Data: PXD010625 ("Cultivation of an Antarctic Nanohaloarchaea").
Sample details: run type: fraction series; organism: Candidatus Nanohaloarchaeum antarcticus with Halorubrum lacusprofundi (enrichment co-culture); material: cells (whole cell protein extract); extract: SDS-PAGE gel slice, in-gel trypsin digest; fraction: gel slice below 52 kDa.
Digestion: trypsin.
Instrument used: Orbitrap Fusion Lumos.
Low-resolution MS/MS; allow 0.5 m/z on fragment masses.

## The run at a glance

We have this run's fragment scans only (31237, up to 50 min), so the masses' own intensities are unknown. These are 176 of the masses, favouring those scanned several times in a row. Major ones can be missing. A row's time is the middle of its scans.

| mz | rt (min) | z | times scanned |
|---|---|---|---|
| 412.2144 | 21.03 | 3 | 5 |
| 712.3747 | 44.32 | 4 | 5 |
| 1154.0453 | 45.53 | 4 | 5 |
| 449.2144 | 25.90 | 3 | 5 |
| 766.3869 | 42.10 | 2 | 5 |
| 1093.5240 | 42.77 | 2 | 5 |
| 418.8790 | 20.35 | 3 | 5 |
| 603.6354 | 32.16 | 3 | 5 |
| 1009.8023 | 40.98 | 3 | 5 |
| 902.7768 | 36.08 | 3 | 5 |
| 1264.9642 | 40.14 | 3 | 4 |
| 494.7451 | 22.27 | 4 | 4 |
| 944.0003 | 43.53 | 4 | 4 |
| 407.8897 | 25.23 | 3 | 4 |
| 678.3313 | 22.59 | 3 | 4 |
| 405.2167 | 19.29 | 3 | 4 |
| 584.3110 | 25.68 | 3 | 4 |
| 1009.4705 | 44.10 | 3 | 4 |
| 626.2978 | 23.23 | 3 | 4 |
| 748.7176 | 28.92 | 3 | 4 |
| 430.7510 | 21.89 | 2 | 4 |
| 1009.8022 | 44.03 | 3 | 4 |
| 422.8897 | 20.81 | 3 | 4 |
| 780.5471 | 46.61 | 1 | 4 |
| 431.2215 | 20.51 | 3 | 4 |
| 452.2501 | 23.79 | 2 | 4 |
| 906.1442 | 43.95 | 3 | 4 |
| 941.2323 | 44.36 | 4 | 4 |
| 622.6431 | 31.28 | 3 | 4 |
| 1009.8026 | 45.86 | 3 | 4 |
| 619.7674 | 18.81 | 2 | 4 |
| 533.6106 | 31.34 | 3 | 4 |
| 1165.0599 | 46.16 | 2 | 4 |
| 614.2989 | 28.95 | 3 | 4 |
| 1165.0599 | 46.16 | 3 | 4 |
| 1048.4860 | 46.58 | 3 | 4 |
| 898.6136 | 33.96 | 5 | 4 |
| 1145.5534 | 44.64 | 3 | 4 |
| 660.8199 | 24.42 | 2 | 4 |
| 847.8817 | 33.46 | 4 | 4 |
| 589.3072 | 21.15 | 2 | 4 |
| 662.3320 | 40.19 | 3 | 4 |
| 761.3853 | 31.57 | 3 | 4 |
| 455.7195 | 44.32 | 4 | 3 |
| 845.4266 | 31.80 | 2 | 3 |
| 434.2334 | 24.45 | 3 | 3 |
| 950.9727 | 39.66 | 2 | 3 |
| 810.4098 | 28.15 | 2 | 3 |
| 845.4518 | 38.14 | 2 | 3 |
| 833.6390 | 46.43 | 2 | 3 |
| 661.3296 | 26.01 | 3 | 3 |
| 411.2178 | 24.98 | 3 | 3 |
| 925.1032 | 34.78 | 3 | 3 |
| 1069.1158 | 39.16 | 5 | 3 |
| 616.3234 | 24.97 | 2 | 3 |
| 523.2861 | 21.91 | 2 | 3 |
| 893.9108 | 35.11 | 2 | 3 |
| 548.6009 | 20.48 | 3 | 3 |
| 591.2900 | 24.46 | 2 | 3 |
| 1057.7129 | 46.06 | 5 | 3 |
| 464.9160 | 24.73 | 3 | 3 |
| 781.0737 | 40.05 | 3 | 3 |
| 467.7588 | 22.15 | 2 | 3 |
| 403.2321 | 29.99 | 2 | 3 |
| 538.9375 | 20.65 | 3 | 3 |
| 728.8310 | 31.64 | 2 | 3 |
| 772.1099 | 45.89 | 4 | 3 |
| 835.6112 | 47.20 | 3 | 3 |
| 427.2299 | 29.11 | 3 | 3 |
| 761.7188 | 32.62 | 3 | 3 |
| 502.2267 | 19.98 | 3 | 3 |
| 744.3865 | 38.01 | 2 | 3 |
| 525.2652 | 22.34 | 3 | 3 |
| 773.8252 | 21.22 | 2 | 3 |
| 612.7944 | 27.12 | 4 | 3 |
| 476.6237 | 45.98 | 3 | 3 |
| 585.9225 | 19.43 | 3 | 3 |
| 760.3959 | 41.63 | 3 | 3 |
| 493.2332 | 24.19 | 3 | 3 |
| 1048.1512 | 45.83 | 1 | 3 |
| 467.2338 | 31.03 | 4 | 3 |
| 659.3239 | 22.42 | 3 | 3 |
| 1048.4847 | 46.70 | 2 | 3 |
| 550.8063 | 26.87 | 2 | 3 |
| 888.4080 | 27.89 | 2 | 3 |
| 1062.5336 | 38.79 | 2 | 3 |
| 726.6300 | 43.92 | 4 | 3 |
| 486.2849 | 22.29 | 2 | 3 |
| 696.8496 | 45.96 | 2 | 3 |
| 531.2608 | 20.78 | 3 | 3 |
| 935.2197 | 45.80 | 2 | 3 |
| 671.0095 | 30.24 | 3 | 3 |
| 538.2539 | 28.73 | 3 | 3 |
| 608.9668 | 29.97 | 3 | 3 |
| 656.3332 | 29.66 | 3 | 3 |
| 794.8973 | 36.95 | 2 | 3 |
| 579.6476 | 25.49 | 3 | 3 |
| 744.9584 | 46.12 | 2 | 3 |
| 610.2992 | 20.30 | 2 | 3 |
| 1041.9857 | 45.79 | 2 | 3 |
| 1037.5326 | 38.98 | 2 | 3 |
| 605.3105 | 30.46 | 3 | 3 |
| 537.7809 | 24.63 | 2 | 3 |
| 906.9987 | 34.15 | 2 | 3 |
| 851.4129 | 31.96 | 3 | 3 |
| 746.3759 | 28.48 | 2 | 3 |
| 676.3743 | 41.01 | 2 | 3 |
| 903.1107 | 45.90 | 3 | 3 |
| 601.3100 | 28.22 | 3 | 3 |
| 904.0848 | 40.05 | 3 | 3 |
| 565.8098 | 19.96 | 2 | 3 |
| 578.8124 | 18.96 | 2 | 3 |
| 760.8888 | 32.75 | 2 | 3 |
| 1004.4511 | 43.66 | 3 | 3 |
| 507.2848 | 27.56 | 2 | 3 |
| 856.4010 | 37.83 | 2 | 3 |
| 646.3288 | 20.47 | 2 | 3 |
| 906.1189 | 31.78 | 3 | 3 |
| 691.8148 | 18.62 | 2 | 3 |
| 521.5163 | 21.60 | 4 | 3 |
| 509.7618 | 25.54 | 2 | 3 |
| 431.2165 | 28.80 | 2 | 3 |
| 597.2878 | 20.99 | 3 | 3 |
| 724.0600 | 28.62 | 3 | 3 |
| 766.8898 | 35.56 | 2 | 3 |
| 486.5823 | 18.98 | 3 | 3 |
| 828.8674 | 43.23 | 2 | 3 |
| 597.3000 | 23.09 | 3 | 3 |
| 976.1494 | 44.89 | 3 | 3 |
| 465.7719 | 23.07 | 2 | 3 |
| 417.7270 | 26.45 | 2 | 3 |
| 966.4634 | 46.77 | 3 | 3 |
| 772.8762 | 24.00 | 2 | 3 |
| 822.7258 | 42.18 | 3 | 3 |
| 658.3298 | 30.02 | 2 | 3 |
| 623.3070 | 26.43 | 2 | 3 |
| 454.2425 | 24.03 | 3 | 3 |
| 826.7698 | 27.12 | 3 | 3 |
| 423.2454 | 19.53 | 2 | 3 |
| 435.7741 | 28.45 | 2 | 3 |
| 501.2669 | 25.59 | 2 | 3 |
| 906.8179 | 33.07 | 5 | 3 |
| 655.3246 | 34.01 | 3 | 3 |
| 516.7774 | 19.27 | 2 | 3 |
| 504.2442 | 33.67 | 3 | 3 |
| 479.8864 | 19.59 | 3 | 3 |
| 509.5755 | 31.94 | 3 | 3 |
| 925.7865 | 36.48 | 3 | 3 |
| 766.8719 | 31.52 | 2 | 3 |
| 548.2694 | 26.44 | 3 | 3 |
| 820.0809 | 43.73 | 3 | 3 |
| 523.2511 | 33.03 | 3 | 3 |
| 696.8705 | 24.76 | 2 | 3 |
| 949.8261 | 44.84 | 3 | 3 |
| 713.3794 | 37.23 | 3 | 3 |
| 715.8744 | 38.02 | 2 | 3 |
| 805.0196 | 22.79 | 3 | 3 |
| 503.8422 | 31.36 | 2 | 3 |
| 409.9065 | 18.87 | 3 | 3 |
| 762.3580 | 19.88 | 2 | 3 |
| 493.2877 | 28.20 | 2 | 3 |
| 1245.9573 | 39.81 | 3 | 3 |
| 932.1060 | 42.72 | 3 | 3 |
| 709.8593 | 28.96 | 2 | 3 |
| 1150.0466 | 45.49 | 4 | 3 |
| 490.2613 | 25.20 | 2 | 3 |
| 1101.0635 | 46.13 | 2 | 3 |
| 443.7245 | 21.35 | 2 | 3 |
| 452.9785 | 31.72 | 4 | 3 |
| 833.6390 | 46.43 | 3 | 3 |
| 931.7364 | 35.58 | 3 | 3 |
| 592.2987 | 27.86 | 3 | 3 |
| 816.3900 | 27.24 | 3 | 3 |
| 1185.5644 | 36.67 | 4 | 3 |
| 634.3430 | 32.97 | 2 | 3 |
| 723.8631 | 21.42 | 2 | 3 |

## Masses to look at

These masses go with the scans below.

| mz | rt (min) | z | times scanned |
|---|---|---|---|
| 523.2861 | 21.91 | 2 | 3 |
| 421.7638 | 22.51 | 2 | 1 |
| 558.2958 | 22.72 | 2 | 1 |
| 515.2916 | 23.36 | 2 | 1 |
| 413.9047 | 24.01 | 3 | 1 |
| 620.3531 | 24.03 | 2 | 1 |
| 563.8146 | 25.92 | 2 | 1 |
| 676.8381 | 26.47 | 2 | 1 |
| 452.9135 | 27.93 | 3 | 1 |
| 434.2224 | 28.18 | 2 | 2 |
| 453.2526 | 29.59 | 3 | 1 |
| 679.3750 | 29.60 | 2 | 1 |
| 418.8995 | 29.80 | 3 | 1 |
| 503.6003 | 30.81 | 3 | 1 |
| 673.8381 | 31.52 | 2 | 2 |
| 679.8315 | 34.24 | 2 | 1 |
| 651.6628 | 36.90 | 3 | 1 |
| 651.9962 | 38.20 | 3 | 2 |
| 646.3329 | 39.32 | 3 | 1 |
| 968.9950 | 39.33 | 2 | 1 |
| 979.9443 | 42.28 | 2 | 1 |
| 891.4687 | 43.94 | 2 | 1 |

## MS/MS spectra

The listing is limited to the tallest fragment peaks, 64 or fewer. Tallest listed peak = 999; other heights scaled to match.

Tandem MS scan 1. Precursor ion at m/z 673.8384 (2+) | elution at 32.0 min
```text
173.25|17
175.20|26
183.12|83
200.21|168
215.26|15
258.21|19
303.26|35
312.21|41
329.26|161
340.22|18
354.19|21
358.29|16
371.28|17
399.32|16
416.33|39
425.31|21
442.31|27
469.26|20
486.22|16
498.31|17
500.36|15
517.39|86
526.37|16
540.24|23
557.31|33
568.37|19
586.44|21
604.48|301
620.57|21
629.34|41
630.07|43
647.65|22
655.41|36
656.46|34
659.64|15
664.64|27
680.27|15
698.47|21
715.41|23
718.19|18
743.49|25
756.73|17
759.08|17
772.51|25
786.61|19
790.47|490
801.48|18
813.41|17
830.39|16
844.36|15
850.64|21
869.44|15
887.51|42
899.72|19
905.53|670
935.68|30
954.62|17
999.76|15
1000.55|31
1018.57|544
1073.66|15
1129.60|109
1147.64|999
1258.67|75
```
Peak identities:
175.20 → y1
303.26 → y2
416.33 → y3
517.39 → y4
604.48 → y5
790.47 → y6
905.53 → y7
1018.57 → y8
1147.64 → y9
200.21 → b2
329.26 → b3
442.31 → b4
557.31 → b5
743.49 → b6
586.44 → y5-H2O
772.51 → y6-H2O
887.51 → y7-H2O
1000.55 → y8-H2O
1129.60 → y9-H2O
1258.67 → y10-NH3
183.12 → b2-NH3
312.21 → b3-NH3
425.31 → b4-NH3
540.24 → b5-NH3
715.41 → a6
Assignment: AQELDWSTLQR
Reliability: 99%

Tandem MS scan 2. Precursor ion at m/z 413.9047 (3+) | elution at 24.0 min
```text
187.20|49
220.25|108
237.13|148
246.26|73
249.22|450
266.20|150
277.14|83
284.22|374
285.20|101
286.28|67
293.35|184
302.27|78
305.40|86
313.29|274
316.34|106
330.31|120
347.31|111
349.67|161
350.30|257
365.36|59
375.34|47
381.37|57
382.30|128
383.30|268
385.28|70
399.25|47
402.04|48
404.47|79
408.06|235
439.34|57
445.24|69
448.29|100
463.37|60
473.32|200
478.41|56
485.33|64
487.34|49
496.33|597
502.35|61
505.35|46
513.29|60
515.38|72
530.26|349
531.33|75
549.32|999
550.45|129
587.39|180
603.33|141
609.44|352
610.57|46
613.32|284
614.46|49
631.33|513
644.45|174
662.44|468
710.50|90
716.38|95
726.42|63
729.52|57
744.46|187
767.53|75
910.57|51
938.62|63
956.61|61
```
Peak identities:
284.22 → y2
383.30 → y3
496.33 → y4
609.44 → y5
305.40 → y5++
710.50 → y6
767.53 → y7
313.29 → b3
473.32 → b4
237.13 → b4++
530.26 → b5
631.33 → b6
316.34 → b6++
744.46 → b7
956.61 → b9
478.41 → y4-H2O
613.32 → b6-H2O
726.42 → b7-H2O
938.62 → b9-H2O
445.24 → a4
408.06 → parent-H2O+++
531.33 → b5 iso1
610.57 → y5 iso1
614.46 → b6-H2O iso1
Assignment: RGVC(cam)GTILVHK
Reliability: 99%

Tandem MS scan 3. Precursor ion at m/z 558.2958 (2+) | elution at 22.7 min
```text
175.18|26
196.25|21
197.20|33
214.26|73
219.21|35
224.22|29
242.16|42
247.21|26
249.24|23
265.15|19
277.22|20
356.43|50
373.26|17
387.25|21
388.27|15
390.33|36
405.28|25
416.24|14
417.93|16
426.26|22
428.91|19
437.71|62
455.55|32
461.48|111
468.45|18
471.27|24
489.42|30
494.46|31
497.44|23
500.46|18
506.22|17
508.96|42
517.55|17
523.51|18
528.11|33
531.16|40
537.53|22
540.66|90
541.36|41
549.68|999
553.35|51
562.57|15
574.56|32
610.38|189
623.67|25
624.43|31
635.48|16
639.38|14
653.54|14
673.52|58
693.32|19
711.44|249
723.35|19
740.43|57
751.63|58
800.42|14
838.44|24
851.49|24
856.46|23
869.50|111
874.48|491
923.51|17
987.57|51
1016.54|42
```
Peak identities:
175.18 → y1
390.33 → y3
553.35 → y4
610.38 → y5
711.44 → y6
356.43 → y6++
874.48 → y7
987.57 → y8
494.46 → y8++
242.16 → b2
405.28 → b3
856.46 → y7-H2O
224.22 → b2-H2O
387.25 → b3-H2O
923.51 → b8-H2O
214.26 → a2
549.68 → parent-H2O++
Assignment: QLYTGYSKR
Reliability: 99%

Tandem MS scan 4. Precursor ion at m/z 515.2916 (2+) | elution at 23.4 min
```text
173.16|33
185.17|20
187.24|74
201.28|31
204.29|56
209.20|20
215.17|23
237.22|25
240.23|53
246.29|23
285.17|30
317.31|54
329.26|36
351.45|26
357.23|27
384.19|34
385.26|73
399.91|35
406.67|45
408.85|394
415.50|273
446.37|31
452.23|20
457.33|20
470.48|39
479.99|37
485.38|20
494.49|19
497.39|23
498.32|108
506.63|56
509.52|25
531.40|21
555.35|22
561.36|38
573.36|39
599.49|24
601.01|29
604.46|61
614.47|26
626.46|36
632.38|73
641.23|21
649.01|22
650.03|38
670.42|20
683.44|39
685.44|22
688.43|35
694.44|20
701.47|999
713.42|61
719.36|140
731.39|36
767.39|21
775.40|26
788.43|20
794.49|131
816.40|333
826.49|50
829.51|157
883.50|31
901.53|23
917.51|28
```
Peak identities:
204.29 → y2
317.31 → y3
604.46 → y6
701.47 → y7
829.51 → y8
415.50 → y8++
201.28 → b2
329.26 → b3
614.47 → b6
713.42 → b7
826.49 → b8
883.50 → b9
187.24 → y2-NH3
683.44 → y7-H2O
173.16 → a2
685.44 → a7
Assignment: AEKPGMVIGK
Reliability: 99%

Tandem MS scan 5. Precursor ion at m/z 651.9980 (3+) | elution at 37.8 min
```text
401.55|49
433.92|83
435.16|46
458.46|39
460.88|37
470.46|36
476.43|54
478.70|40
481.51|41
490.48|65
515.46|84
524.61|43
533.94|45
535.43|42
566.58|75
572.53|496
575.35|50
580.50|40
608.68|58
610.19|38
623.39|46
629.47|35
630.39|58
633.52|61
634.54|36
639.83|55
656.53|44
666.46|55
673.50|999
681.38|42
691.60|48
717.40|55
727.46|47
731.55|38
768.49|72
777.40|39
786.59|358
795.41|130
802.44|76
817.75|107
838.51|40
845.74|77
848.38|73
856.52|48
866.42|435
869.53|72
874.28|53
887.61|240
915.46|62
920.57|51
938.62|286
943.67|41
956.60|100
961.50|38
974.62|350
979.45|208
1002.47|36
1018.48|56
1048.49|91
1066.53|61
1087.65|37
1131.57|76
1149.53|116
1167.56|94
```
Peak identities:
515.46 → y4
572.53 → y5
673.50 → y6
786.59 → y7
887.61 → y8
974.62 → y9
1087.65 → y10
666.46 → b6
795.41 → b7
866.42 → b8
433.92 → b8++
979.45 → b9
1066.53 → b10
533.94 → b10++
1167.56 → b11
956.60 → y9-H2O
848.38 → b8-H2O
961.50 → b9-H2O
1048.49 → b10-H2O
1149.53 → b11-H2O
Assignment: GKDM(ox)SMEALSTLTGNLLR selected as M+1
Reliability: 70%
Other possibilities: GKDMSM(ox)EALSTLTGNLLR selected as M+1 [30%]
Same sequence; the site is what is uncertain.

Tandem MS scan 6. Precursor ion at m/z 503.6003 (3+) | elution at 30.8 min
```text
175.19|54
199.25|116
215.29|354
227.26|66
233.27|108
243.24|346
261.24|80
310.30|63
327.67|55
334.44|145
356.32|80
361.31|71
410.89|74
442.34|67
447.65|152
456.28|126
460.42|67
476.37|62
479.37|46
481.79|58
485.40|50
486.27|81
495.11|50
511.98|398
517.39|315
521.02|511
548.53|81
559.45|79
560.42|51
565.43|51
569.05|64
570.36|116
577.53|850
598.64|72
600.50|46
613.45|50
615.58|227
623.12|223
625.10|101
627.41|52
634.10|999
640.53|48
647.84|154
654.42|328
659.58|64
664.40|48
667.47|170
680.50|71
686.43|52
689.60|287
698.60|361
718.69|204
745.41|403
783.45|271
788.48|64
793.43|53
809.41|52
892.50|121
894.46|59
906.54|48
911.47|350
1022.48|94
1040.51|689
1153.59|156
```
Peak identities:
175.19 → y1
361.31 → y2
460.42 → y3
517.39 → y4
654.42 → y5
783.45 → y6
911.47 → y7
456.28 → y7++
1040.51 → y8
521.02 → y8++
1153.59 → y9
577.53 → y9++
634.10 → y10++
698.60 → y11++
243.24 → b2
356.32 → b3
442.34 → y3-H2O
894.46 → y7-NH3
1022.48 → y8-H2O
511.98 → y8-H2O++
625.10 → y10-H2O++
689.60 → y11-H2O++
215.29 → a2
570.36 → a5
Assignment: LEIIEQEHGVWR
Reliability: 70%
Other possibilities: LEILEQEHGVWR [30%]
Leucine and isoleucine cannot be told apart here.

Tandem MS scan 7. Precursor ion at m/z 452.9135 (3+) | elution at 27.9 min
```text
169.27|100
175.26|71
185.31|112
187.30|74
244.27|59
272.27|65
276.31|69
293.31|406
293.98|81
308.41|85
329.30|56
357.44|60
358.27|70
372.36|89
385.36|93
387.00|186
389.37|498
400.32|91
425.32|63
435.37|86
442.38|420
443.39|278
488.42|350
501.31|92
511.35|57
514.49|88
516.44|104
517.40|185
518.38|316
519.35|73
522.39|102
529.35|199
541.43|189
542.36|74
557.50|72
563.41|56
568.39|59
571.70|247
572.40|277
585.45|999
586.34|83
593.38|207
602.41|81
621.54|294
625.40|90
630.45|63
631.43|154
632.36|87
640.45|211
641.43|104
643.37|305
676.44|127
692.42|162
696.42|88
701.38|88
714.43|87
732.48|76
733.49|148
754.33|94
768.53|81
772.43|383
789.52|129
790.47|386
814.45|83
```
Peak identities:
175.26 → y1
276.31 → y2
389.37 → y3
488.42 → y4
585.45 → y5
293.31 → y5++
714.43 → y6
557.50 → y10++
244.27 → b2
501.31 → b4
572.40 → b5
643.37 → b6
772.43 → b7
387.00 → b7++
435.37 → b8++
541.43 → b10++
568.39 → y5-NH3
768.53 → y7-NH3
625.40 → b6-H2O
586.34 → y5 iso1
Assignment: GWKEAAEPVLTR
Reliability: 99%

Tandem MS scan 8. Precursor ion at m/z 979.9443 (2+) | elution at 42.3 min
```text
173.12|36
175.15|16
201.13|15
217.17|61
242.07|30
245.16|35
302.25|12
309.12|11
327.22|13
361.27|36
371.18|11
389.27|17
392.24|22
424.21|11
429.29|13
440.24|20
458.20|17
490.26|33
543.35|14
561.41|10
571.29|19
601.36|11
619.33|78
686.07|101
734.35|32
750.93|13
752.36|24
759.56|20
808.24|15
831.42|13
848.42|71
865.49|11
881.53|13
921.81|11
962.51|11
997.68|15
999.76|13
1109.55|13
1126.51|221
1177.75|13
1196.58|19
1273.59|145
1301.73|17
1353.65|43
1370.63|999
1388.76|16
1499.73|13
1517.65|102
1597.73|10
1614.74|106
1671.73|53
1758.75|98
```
Peak identities:
175.15 → y1
490.26 → y3
619.33 → y4
734.35 → y5
848.42 → y6
1126.51 → y8
1273.59 → y9
1370.63 → y10
686.07 → y10++
1517.65 → y11
1614.74 → y12
1671.73 → y13
1758.75 → y14
201.13 → b2
1353.65 → y10-NH3
327.22 → b4-H2O
424.21 → b5-H2O
571.29 → b6-H2O
173.12 → a2
Assignment: SISGPFPFFMNDEWER
Reliability: 99%

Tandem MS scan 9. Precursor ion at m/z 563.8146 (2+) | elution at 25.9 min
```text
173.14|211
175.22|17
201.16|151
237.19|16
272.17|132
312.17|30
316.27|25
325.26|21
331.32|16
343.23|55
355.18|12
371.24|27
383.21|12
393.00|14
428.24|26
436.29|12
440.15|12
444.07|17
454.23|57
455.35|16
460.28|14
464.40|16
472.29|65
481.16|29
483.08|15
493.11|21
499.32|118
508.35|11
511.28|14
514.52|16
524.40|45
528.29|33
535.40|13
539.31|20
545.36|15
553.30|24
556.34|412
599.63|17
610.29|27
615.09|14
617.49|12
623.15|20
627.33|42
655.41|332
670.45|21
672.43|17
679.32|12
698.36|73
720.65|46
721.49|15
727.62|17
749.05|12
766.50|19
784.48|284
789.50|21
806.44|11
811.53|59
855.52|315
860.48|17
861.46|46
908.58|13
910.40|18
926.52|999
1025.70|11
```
Peak identities:
499.32 → y5
556.34 → y6
655.41 → y7
784.48 → y8
855.52 → y9
428.24 → y9++
926.52 → y10
201.16 → b2
272.17 → b3
343.23 → b4
472.29 → b5
325.26 → b4-H2O
454.23 → b5-H2O
553.30 → b6-H2O
610.29 → b7-H2O
173.14 → a2
455.35 → b5-H2O iso1
Assignment: TVAAEVGPAGVR
Reliability: 99%

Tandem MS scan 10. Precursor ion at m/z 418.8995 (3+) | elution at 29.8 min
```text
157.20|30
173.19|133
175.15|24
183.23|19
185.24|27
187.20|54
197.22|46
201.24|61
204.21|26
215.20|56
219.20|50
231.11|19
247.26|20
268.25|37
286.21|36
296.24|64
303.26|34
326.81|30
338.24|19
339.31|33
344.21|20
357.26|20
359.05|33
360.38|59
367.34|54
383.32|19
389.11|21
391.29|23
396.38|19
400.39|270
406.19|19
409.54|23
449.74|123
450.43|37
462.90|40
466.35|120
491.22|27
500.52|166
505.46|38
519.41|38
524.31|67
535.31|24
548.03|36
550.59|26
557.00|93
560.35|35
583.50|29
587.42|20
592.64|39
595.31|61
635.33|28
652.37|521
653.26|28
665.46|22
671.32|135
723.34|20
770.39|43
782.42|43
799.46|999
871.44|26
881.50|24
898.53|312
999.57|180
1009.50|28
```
Peak identities:
303.26 → y2
466.35 → y3
595.31 → y4
652.37 → y5
326.81 → y5++
799.46 → y6
400.39 → y6++
898.53 → y7
449.74 → y7++
999.57 → y8
500.52 → y8++
557.00 → y9++
357.26 → b4
286.21 → y2-NH3
635.33 → y5-NH3
782.42 → y6-NH3
881.50 → y7-NH3
339.31 → b4-H2O
653.26 → y5 iso1
Assignment: AALTVFGEYRK
Reliability: 99%

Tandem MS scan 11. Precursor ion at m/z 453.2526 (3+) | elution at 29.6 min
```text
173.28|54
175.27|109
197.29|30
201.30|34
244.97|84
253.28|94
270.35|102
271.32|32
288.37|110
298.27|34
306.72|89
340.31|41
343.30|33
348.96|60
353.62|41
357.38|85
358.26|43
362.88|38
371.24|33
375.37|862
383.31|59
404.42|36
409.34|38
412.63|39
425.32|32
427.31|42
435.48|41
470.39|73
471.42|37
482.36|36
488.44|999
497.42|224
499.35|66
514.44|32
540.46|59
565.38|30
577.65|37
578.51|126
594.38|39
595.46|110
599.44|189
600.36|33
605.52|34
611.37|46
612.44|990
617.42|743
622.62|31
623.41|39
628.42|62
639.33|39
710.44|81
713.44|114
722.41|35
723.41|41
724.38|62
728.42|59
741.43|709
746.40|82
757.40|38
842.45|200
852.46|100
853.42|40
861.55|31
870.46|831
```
Peak identities:
175.27 → y1
288.37 → y2
375.37 → y3
488.44 → y4
244.97 → y4++
617.42 → y5
746.40 → y6
861.55 → y7
270.35 → b2
383.31 → b3
497.42 → b4
612.44 → b5
306.72 → b5++
741.43 → b6
870.46 → b7
357.38 → y3-H2O
470.39 → y4-H2O
599.44 → y5-H2O
253.28 → b2-NH3
595.46 → b5-NH3
852.46 → b7-H2O
600.36 → y5-H2O iso1
853.42 → b7-H2O iso1
Assignment: IRLNDEELSIR
Reliability: 99%

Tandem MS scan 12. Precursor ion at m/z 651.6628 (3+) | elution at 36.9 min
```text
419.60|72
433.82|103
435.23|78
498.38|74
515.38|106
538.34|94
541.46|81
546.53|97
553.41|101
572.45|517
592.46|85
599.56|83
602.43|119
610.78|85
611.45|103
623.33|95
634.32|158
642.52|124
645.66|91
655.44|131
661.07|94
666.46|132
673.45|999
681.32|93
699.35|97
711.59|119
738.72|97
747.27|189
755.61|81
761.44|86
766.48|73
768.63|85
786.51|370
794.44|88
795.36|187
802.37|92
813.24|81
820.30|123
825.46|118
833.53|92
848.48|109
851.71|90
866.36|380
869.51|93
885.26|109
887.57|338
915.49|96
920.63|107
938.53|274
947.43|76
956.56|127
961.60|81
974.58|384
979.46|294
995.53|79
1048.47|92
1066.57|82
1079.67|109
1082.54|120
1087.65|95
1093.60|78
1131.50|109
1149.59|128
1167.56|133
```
Peak identities:
515.38 → y4
572.45 → y5
673.45 → y6
786.51 → y7
887.57 → y8
974.58 → y9
1087.65 → y10
761.44 → y14++
795.36 → b7
866.36 → b8
433.82 → b8++
979.46 → b9
1066.57 → b10
1167.56 → b11
833.53 → b16++
498.38 → y4-NH3
655.44 → y6-H2O
1048.47 → b10-H2O
Assignment: GKDMSM(ox)EALSTLTGNLLR
Reliability: 65%
Other possibilities: GKDM(ox)SMEALSTLTGNLLR [30%]
Same sequence; the site is what is uncertain.

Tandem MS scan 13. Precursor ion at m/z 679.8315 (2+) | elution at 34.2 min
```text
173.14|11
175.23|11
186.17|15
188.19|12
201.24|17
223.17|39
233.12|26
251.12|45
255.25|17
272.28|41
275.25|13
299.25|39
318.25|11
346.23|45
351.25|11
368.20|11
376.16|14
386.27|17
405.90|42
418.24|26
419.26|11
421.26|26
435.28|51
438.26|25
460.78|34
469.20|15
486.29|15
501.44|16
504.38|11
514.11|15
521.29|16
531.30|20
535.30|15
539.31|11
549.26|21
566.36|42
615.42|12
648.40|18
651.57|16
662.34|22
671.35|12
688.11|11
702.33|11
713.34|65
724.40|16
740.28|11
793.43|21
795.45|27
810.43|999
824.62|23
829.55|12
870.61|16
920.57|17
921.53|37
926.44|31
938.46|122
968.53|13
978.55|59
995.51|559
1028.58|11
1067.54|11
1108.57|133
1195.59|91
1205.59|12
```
Peak identities:
272.28 → y2
435.28 → y3
566.36 → y4
713.34 → y5
810.43 → y6
405.90 → y6++
938.46 → y7
995.51 → y8
1108.57 → y9
1195.59 → y10
251.12 → b2
421.26 → b4
418.24 → y3-NH3
921.53 → y7-NH3
978.55 → y8-NH3
233.12 → b2-H2O
346.23 → b3-H2O
223.17 → a2
Assignment: YSIGQPFMYPR
Reliability: 99%

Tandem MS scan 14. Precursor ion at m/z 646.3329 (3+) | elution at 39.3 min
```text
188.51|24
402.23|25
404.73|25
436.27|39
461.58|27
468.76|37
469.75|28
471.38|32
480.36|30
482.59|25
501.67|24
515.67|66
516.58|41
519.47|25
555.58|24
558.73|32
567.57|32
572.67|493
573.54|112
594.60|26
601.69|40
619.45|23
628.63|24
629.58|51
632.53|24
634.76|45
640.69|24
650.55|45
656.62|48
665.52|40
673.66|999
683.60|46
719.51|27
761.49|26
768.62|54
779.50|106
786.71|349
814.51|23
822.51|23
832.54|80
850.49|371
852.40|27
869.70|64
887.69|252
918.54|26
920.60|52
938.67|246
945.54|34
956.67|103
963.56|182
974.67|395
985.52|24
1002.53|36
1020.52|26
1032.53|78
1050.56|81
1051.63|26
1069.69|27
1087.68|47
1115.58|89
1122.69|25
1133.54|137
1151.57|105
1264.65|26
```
Peak identities:
515.67 → y4
572.67 → y5
673.66 → y6
786.71 → y7
887.69 → y8
974.67 → y9
1087.68 → y10
519.47 → b5
650.55 → b6
779.50 → b7
850.49 → b8
963.56 → b9
482.59 → b9++
1050.56 → b10
1151.57 → b11
1264.65 → b12
683.60 → b13++
768.62 → y7-H2O
869.70 → y8-H2O
956.67 → y9-H2O
761.49 → b7-H2O
832.54 → b8-H2O
945.54 → b9-H2O
1133.54 → b11-H2O
573.54 → y5 iso1
1051.63 → b10 iso1
Assignment: GKDMSMEALSTLTGNLLR
Reliability: 99%

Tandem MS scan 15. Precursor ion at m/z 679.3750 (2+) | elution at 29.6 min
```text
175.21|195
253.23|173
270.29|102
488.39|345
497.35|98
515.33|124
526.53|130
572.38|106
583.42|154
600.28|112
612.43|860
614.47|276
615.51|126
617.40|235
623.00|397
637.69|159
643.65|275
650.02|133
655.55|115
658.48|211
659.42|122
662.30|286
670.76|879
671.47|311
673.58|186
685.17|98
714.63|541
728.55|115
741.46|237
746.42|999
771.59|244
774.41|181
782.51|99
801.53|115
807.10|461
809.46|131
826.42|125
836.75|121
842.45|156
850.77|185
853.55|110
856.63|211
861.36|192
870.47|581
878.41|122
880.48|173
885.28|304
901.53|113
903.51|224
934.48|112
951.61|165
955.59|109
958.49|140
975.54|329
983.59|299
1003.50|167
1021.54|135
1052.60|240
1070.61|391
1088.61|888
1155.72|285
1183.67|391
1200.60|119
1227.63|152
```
Same neutral mass as scan 11, in a different charge state and at about the same time. Shared peaks include scan 11's b5, b6, b7, y1, y4, y5, y6 and y7.
Peak identities:
175.21 → y1
488.39 → y4
617.40 → y5
746.42 → y6
861.36 → y7
975.54 → y8
1088.61 → y9
623.00 → y10++
270.29 → b2
497.35 → b4
612.43 → b5
741.46 → b6
870.47 → b7
983.59 → b8
1070.61 → b9
1183.67 → b10
958.49 → y8-NH3
253.23 → b2-NH3
853.55 → b7-NH3
1052.60 → b9-H2O
842.45 → a7
955.59 → a8
1155.72 → a10
670.76 → parent-H2O++
Assignment: IRLNDEELSIR
Reliability: 99%

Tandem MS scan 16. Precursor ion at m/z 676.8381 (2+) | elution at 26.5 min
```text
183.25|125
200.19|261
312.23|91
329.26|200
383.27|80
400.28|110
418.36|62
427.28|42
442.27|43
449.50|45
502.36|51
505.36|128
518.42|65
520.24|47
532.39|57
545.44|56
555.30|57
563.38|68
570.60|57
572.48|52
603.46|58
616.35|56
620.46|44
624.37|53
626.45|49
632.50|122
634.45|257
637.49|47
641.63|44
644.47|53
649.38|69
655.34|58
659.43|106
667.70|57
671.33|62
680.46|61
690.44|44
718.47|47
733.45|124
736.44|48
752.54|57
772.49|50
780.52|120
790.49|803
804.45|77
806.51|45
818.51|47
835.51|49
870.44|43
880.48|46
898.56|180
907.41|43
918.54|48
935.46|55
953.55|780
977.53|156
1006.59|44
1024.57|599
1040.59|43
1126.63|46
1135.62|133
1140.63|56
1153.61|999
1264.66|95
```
Peak identities:
418.36 → y4
505.36 → y5
634.45 → y6
733.45 → y7
790.49 → y8
953.55 → y9
1024.57 → y10
1153.61 → y11
200.19 → b2
329.26 → b3
400.28 → b4
563.38 → b5
620.46 → b6
935.46 → b9
1135.62 → b11
616.35 → y6-H2O
772.49 → y8-H2O
1006.59 → y10-H2O
1264.66 → y12-NH3
632.50 → y12-H2O++
183.25 → b2-NH3
312.23 → b3-NH3
383.27 → b4-NH3
545.44 → b5-H2O
918.54 → b9-NH3
Assignment: AQEAYGVESSIAK
Reliability: 99%

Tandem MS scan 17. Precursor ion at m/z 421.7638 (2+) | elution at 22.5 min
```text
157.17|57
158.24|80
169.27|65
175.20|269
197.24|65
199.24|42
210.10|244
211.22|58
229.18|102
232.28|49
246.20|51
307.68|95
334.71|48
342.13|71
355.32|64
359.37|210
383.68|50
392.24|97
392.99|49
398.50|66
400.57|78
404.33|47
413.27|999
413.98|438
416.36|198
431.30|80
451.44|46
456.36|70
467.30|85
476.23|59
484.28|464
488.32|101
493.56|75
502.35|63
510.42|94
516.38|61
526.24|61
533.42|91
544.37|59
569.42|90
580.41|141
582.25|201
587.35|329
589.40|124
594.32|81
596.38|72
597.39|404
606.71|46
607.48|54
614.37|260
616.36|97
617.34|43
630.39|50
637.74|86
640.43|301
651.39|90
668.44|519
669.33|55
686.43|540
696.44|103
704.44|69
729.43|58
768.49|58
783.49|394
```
Peak identities:
175.20 → y1
246.20 → y2
359.37 → y3
488.32 → y4
587.35 → y5
686.43 → y6
355.32 → b3
484.28 → b4
597.39 → b5
668.44 → b6
157.17 → y1-H2O
229.18 → y2-NH3
467.30 → b4-NH3
580.41 → b5-NH3
651.39 → b6-NH3
456.36 → a4
569.42 → a5 or y5-H2O
Assignment: RVVELAR
Reliability: 99%

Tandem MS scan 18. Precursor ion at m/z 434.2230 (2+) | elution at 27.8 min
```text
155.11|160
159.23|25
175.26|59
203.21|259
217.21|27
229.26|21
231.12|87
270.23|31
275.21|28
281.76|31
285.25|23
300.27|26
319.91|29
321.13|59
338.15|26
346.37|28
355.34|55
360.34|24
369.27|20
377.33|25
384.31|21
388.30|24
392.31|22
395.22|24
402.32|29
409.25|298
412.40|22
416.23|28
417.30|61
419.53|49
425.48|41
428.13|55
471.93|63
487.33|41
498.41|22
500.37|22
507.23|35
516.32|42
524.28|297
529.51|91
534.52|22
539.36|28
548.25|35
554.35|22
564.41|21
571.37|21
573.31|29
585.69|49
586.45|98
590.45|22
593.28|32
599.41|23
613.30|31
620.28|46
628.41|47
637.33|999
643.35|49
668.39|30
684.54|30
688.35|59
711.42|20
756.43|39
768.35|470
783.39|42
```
Peak identities:
175.26 → y1
338.15 → y2
409.25 → y3
524.28 → y4
637.33 → y5
768.35 → y6
231.12 → b2
321.13 → y2-NH3
507.23 → y4-NH3
620.28 → y5-NH3
203.21 → a2
Assignment: VMLDAYR
Reliability: 95%

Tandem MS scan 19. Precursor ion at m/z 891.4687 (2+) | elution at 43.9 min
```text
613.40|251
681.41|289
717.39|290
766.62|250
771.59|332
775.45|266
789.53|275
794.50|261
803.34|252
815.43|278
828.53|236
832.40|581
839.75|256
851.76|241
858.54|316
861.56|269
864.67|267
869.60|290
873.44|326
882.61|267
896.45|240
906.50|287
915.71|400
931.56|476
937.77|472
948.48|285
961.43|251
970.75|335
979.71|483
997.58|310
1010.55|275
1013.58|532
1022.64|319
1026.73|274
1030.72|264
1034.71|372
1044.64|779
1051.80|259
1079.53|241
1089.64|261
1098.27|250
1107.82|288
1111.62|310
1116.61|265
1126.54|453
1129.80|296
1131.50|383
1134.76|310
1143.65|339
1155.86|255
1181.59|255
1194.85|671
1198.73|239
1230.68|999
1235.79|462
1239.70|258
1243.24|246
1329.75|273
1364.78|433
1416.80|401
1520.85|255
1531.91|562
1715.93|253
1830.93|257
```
Peak identities: none made
Assignment: no peptide assigned

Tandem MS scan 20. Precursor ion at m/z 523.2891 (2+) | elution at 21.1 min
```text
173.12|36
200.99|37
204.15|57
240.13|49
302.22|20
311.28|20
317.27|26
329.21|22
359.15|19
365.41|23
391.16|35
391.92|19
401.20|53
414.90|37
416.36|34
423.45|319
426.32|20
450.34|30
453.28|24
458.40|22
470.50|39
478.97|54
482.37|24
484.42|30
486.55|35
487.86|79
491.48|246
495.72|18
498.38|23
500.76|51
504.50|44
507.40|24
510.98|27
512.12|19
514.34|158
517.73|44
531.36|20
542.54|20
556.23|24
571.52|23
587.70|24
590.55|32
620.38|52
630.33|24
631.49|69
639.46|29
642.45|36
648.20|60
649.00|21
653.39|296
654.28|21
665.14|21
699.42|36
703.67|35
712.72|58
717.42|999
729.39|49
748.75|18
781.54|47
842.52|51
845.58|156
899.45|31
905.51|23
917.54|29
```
Against scan 4, this peptide measures about 15.99 Da heavier. Shared peaks include scan 4's b3, y2 and y3. Shifted by that mass: that scan's b6 to 630.33, b7 to 729.39, b8 to 842.52, b9 to 899.45, y6 to 620.38.
Peak identities:
204.15 → y2
317.27 → y3
416.36 → y4
620.38 → y6
717.42 → y7
845.58 → y8
423.45 → y8++
329.21 → b3
630.33 → b6
729.39 → b7
842.52 → b8
899.45 → b9
699.42 → y7-H2O
311.28 → b3-H2O
173.12 → a2
514.34 → parent-H2O++
Assignment: AEKPGM(ox)VIGK
Reliability: 99%

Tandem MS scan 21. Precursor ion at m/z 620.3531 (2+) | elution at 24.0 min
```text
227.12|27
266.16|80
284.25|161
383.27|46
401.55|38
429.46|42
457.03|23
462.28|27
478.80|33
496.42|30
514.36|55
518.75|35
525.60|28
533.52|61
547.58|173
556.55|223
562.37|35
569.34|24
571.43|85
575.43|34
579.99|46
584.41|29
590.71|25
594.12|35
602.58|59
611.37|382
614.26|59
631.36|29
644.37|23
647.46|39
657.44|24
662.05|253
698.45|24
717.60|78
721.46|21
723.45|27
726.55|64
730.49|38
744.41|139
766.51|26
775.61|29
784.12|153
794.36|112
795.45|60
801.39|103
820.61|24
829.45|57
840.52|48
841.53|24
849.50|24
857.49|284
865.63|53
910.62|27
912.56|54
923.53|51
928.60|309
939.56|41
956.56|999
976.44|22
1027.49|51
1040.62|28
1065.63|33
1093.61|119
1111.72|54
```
The same neutral mass as scan 2, in a different charge state and at about the same time. Recurring here: that scan's b6, b7, b9, y2, y3 and y4.
Peak identities:
284.25 → y2
383.27 → y3
496.42 → y4
631.36 → b6
744.41 → b7
857.49 → b8
956.56 → b9
1093.61 → b10
547.58 → b10++
266.16 → y2-H2O
614.26 → b6-NH3
840.52 → b8-NH3
939.56 → b9-NH3
829.45 → a8
928.60 → a9
611.37 → parent-H2O++
841.53 → b8-NH3 iso1
Assignment: RGVC(cam)GTILVHK
Reliability: 98%

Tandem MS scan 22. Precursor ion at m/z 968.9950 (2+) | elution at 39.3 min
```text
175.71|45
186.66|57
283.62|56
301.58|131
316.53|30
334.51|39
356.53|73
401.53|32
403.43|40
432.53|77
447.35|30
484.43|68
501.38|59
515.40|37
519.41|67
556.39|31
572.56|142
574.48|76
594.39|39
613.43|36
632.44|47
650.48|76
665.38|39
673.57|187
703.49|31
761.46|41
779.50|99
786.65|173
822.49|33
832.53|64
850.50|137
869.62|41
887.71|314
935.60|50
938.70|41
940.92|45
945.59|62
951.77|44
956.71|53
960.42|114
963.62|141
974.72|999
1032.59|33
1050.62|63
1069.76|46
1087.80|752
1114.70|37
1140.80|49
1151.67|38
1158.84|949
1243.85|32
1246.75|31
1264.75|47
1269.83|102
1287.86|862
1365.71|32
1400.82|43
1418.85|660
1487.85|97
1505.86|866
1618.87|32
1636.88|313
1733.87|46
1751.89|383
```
Same neutral mass as scan 14, at another charge and at about the same time. The peaks in common include that scan's b12, y4, y5, y6, y7, y8, y9 and y10.
Peak identities:
401.53 → y3
515.40 → y4
572.56 → y5
673.57 → y6
786.65 → y7
887.71 → y8
974.72 → y9
1087.80 → y10
1158.84 → y11
1287.86 → y12
1418.85 → y13
1505.86 → y14
1636.88 → y15
1751.89 → y16
519.41 → b5
650.48 → b6
779.50 → b7
850.50 → b8
963.62 → b9
1050.62 → b10
1151.67 → b11
1264.75 → b12
1365.71 → b13
869.62 → y8-H2O
956.71 → y9-H2O
1069.76 → y10-H2O
1140.80 → y11-H2O
1269.83 → y12-H2O
1400.82 → y13-H2O
1487.85 → y14-H2O
501.38 → b5-H2O
632.44 → b6-H2O
761.46 → b7-H2O
832.53 → b8-H2O
945.59 → b9-H2O
1032.59 → b10-H2O
1246.75 → b12-H2O
822.49 → a8
935.60 → a9
960.42 → parent-H2O++
Assignment: GKDMSMEALSTLTGNLLR
Reliability: 99%

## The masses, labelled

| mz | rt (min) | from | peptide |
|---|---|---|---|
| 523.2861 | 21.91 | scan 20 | AEKPGM(ox)VIGK |
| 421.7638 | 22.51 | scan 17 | RVVELAR |
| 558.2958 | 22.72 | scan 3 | QLYTGYSKR |
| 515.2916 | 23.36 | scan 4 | AEKPGMVIGK |
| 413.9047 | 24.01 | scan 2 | RGVC(cam)GTILVHK |
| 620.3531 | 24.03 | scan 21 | RGVC(cam)GTILVHK |
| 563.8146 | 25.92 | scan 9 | TVAAEVGPAGVR |
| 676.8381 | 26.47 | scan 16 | AQEAYGVESSIAK |
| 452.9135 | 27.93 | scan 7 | GWKEAAEPVLTR |
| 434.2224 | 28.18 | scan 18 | VMLDAYR |
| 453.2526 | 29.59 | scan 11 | IRLNDEELSIR |
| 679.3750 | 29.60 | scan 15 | IRLNDEELSIR |
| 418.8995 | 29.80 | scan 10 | AALTVFGEYRK |
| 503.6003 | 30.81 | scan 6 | LEIIEQEHGVWR (I or L uncertain) |
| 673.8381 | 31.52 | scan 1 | AQELDWSTLQR |
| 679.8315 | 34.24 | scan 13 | YSIGQPFMYPR |
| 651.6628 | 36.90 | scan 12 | GKDMSM(ox)EALSTLTGNLLR (site uncertain) |
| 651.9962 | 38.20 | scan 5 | GKDM(ox)SMEALSTLTGNLLR selected as M+1 (site uncertain) |
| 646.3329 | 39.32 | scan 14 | GKDMSMEALSTLTGNLLR |
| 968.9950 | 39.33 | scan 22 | GKDMSMEALSTLTGNLLR |
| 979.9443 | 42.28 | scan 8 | SISGPFPFFMNDEWER |
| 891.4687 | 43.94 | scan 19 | unknown |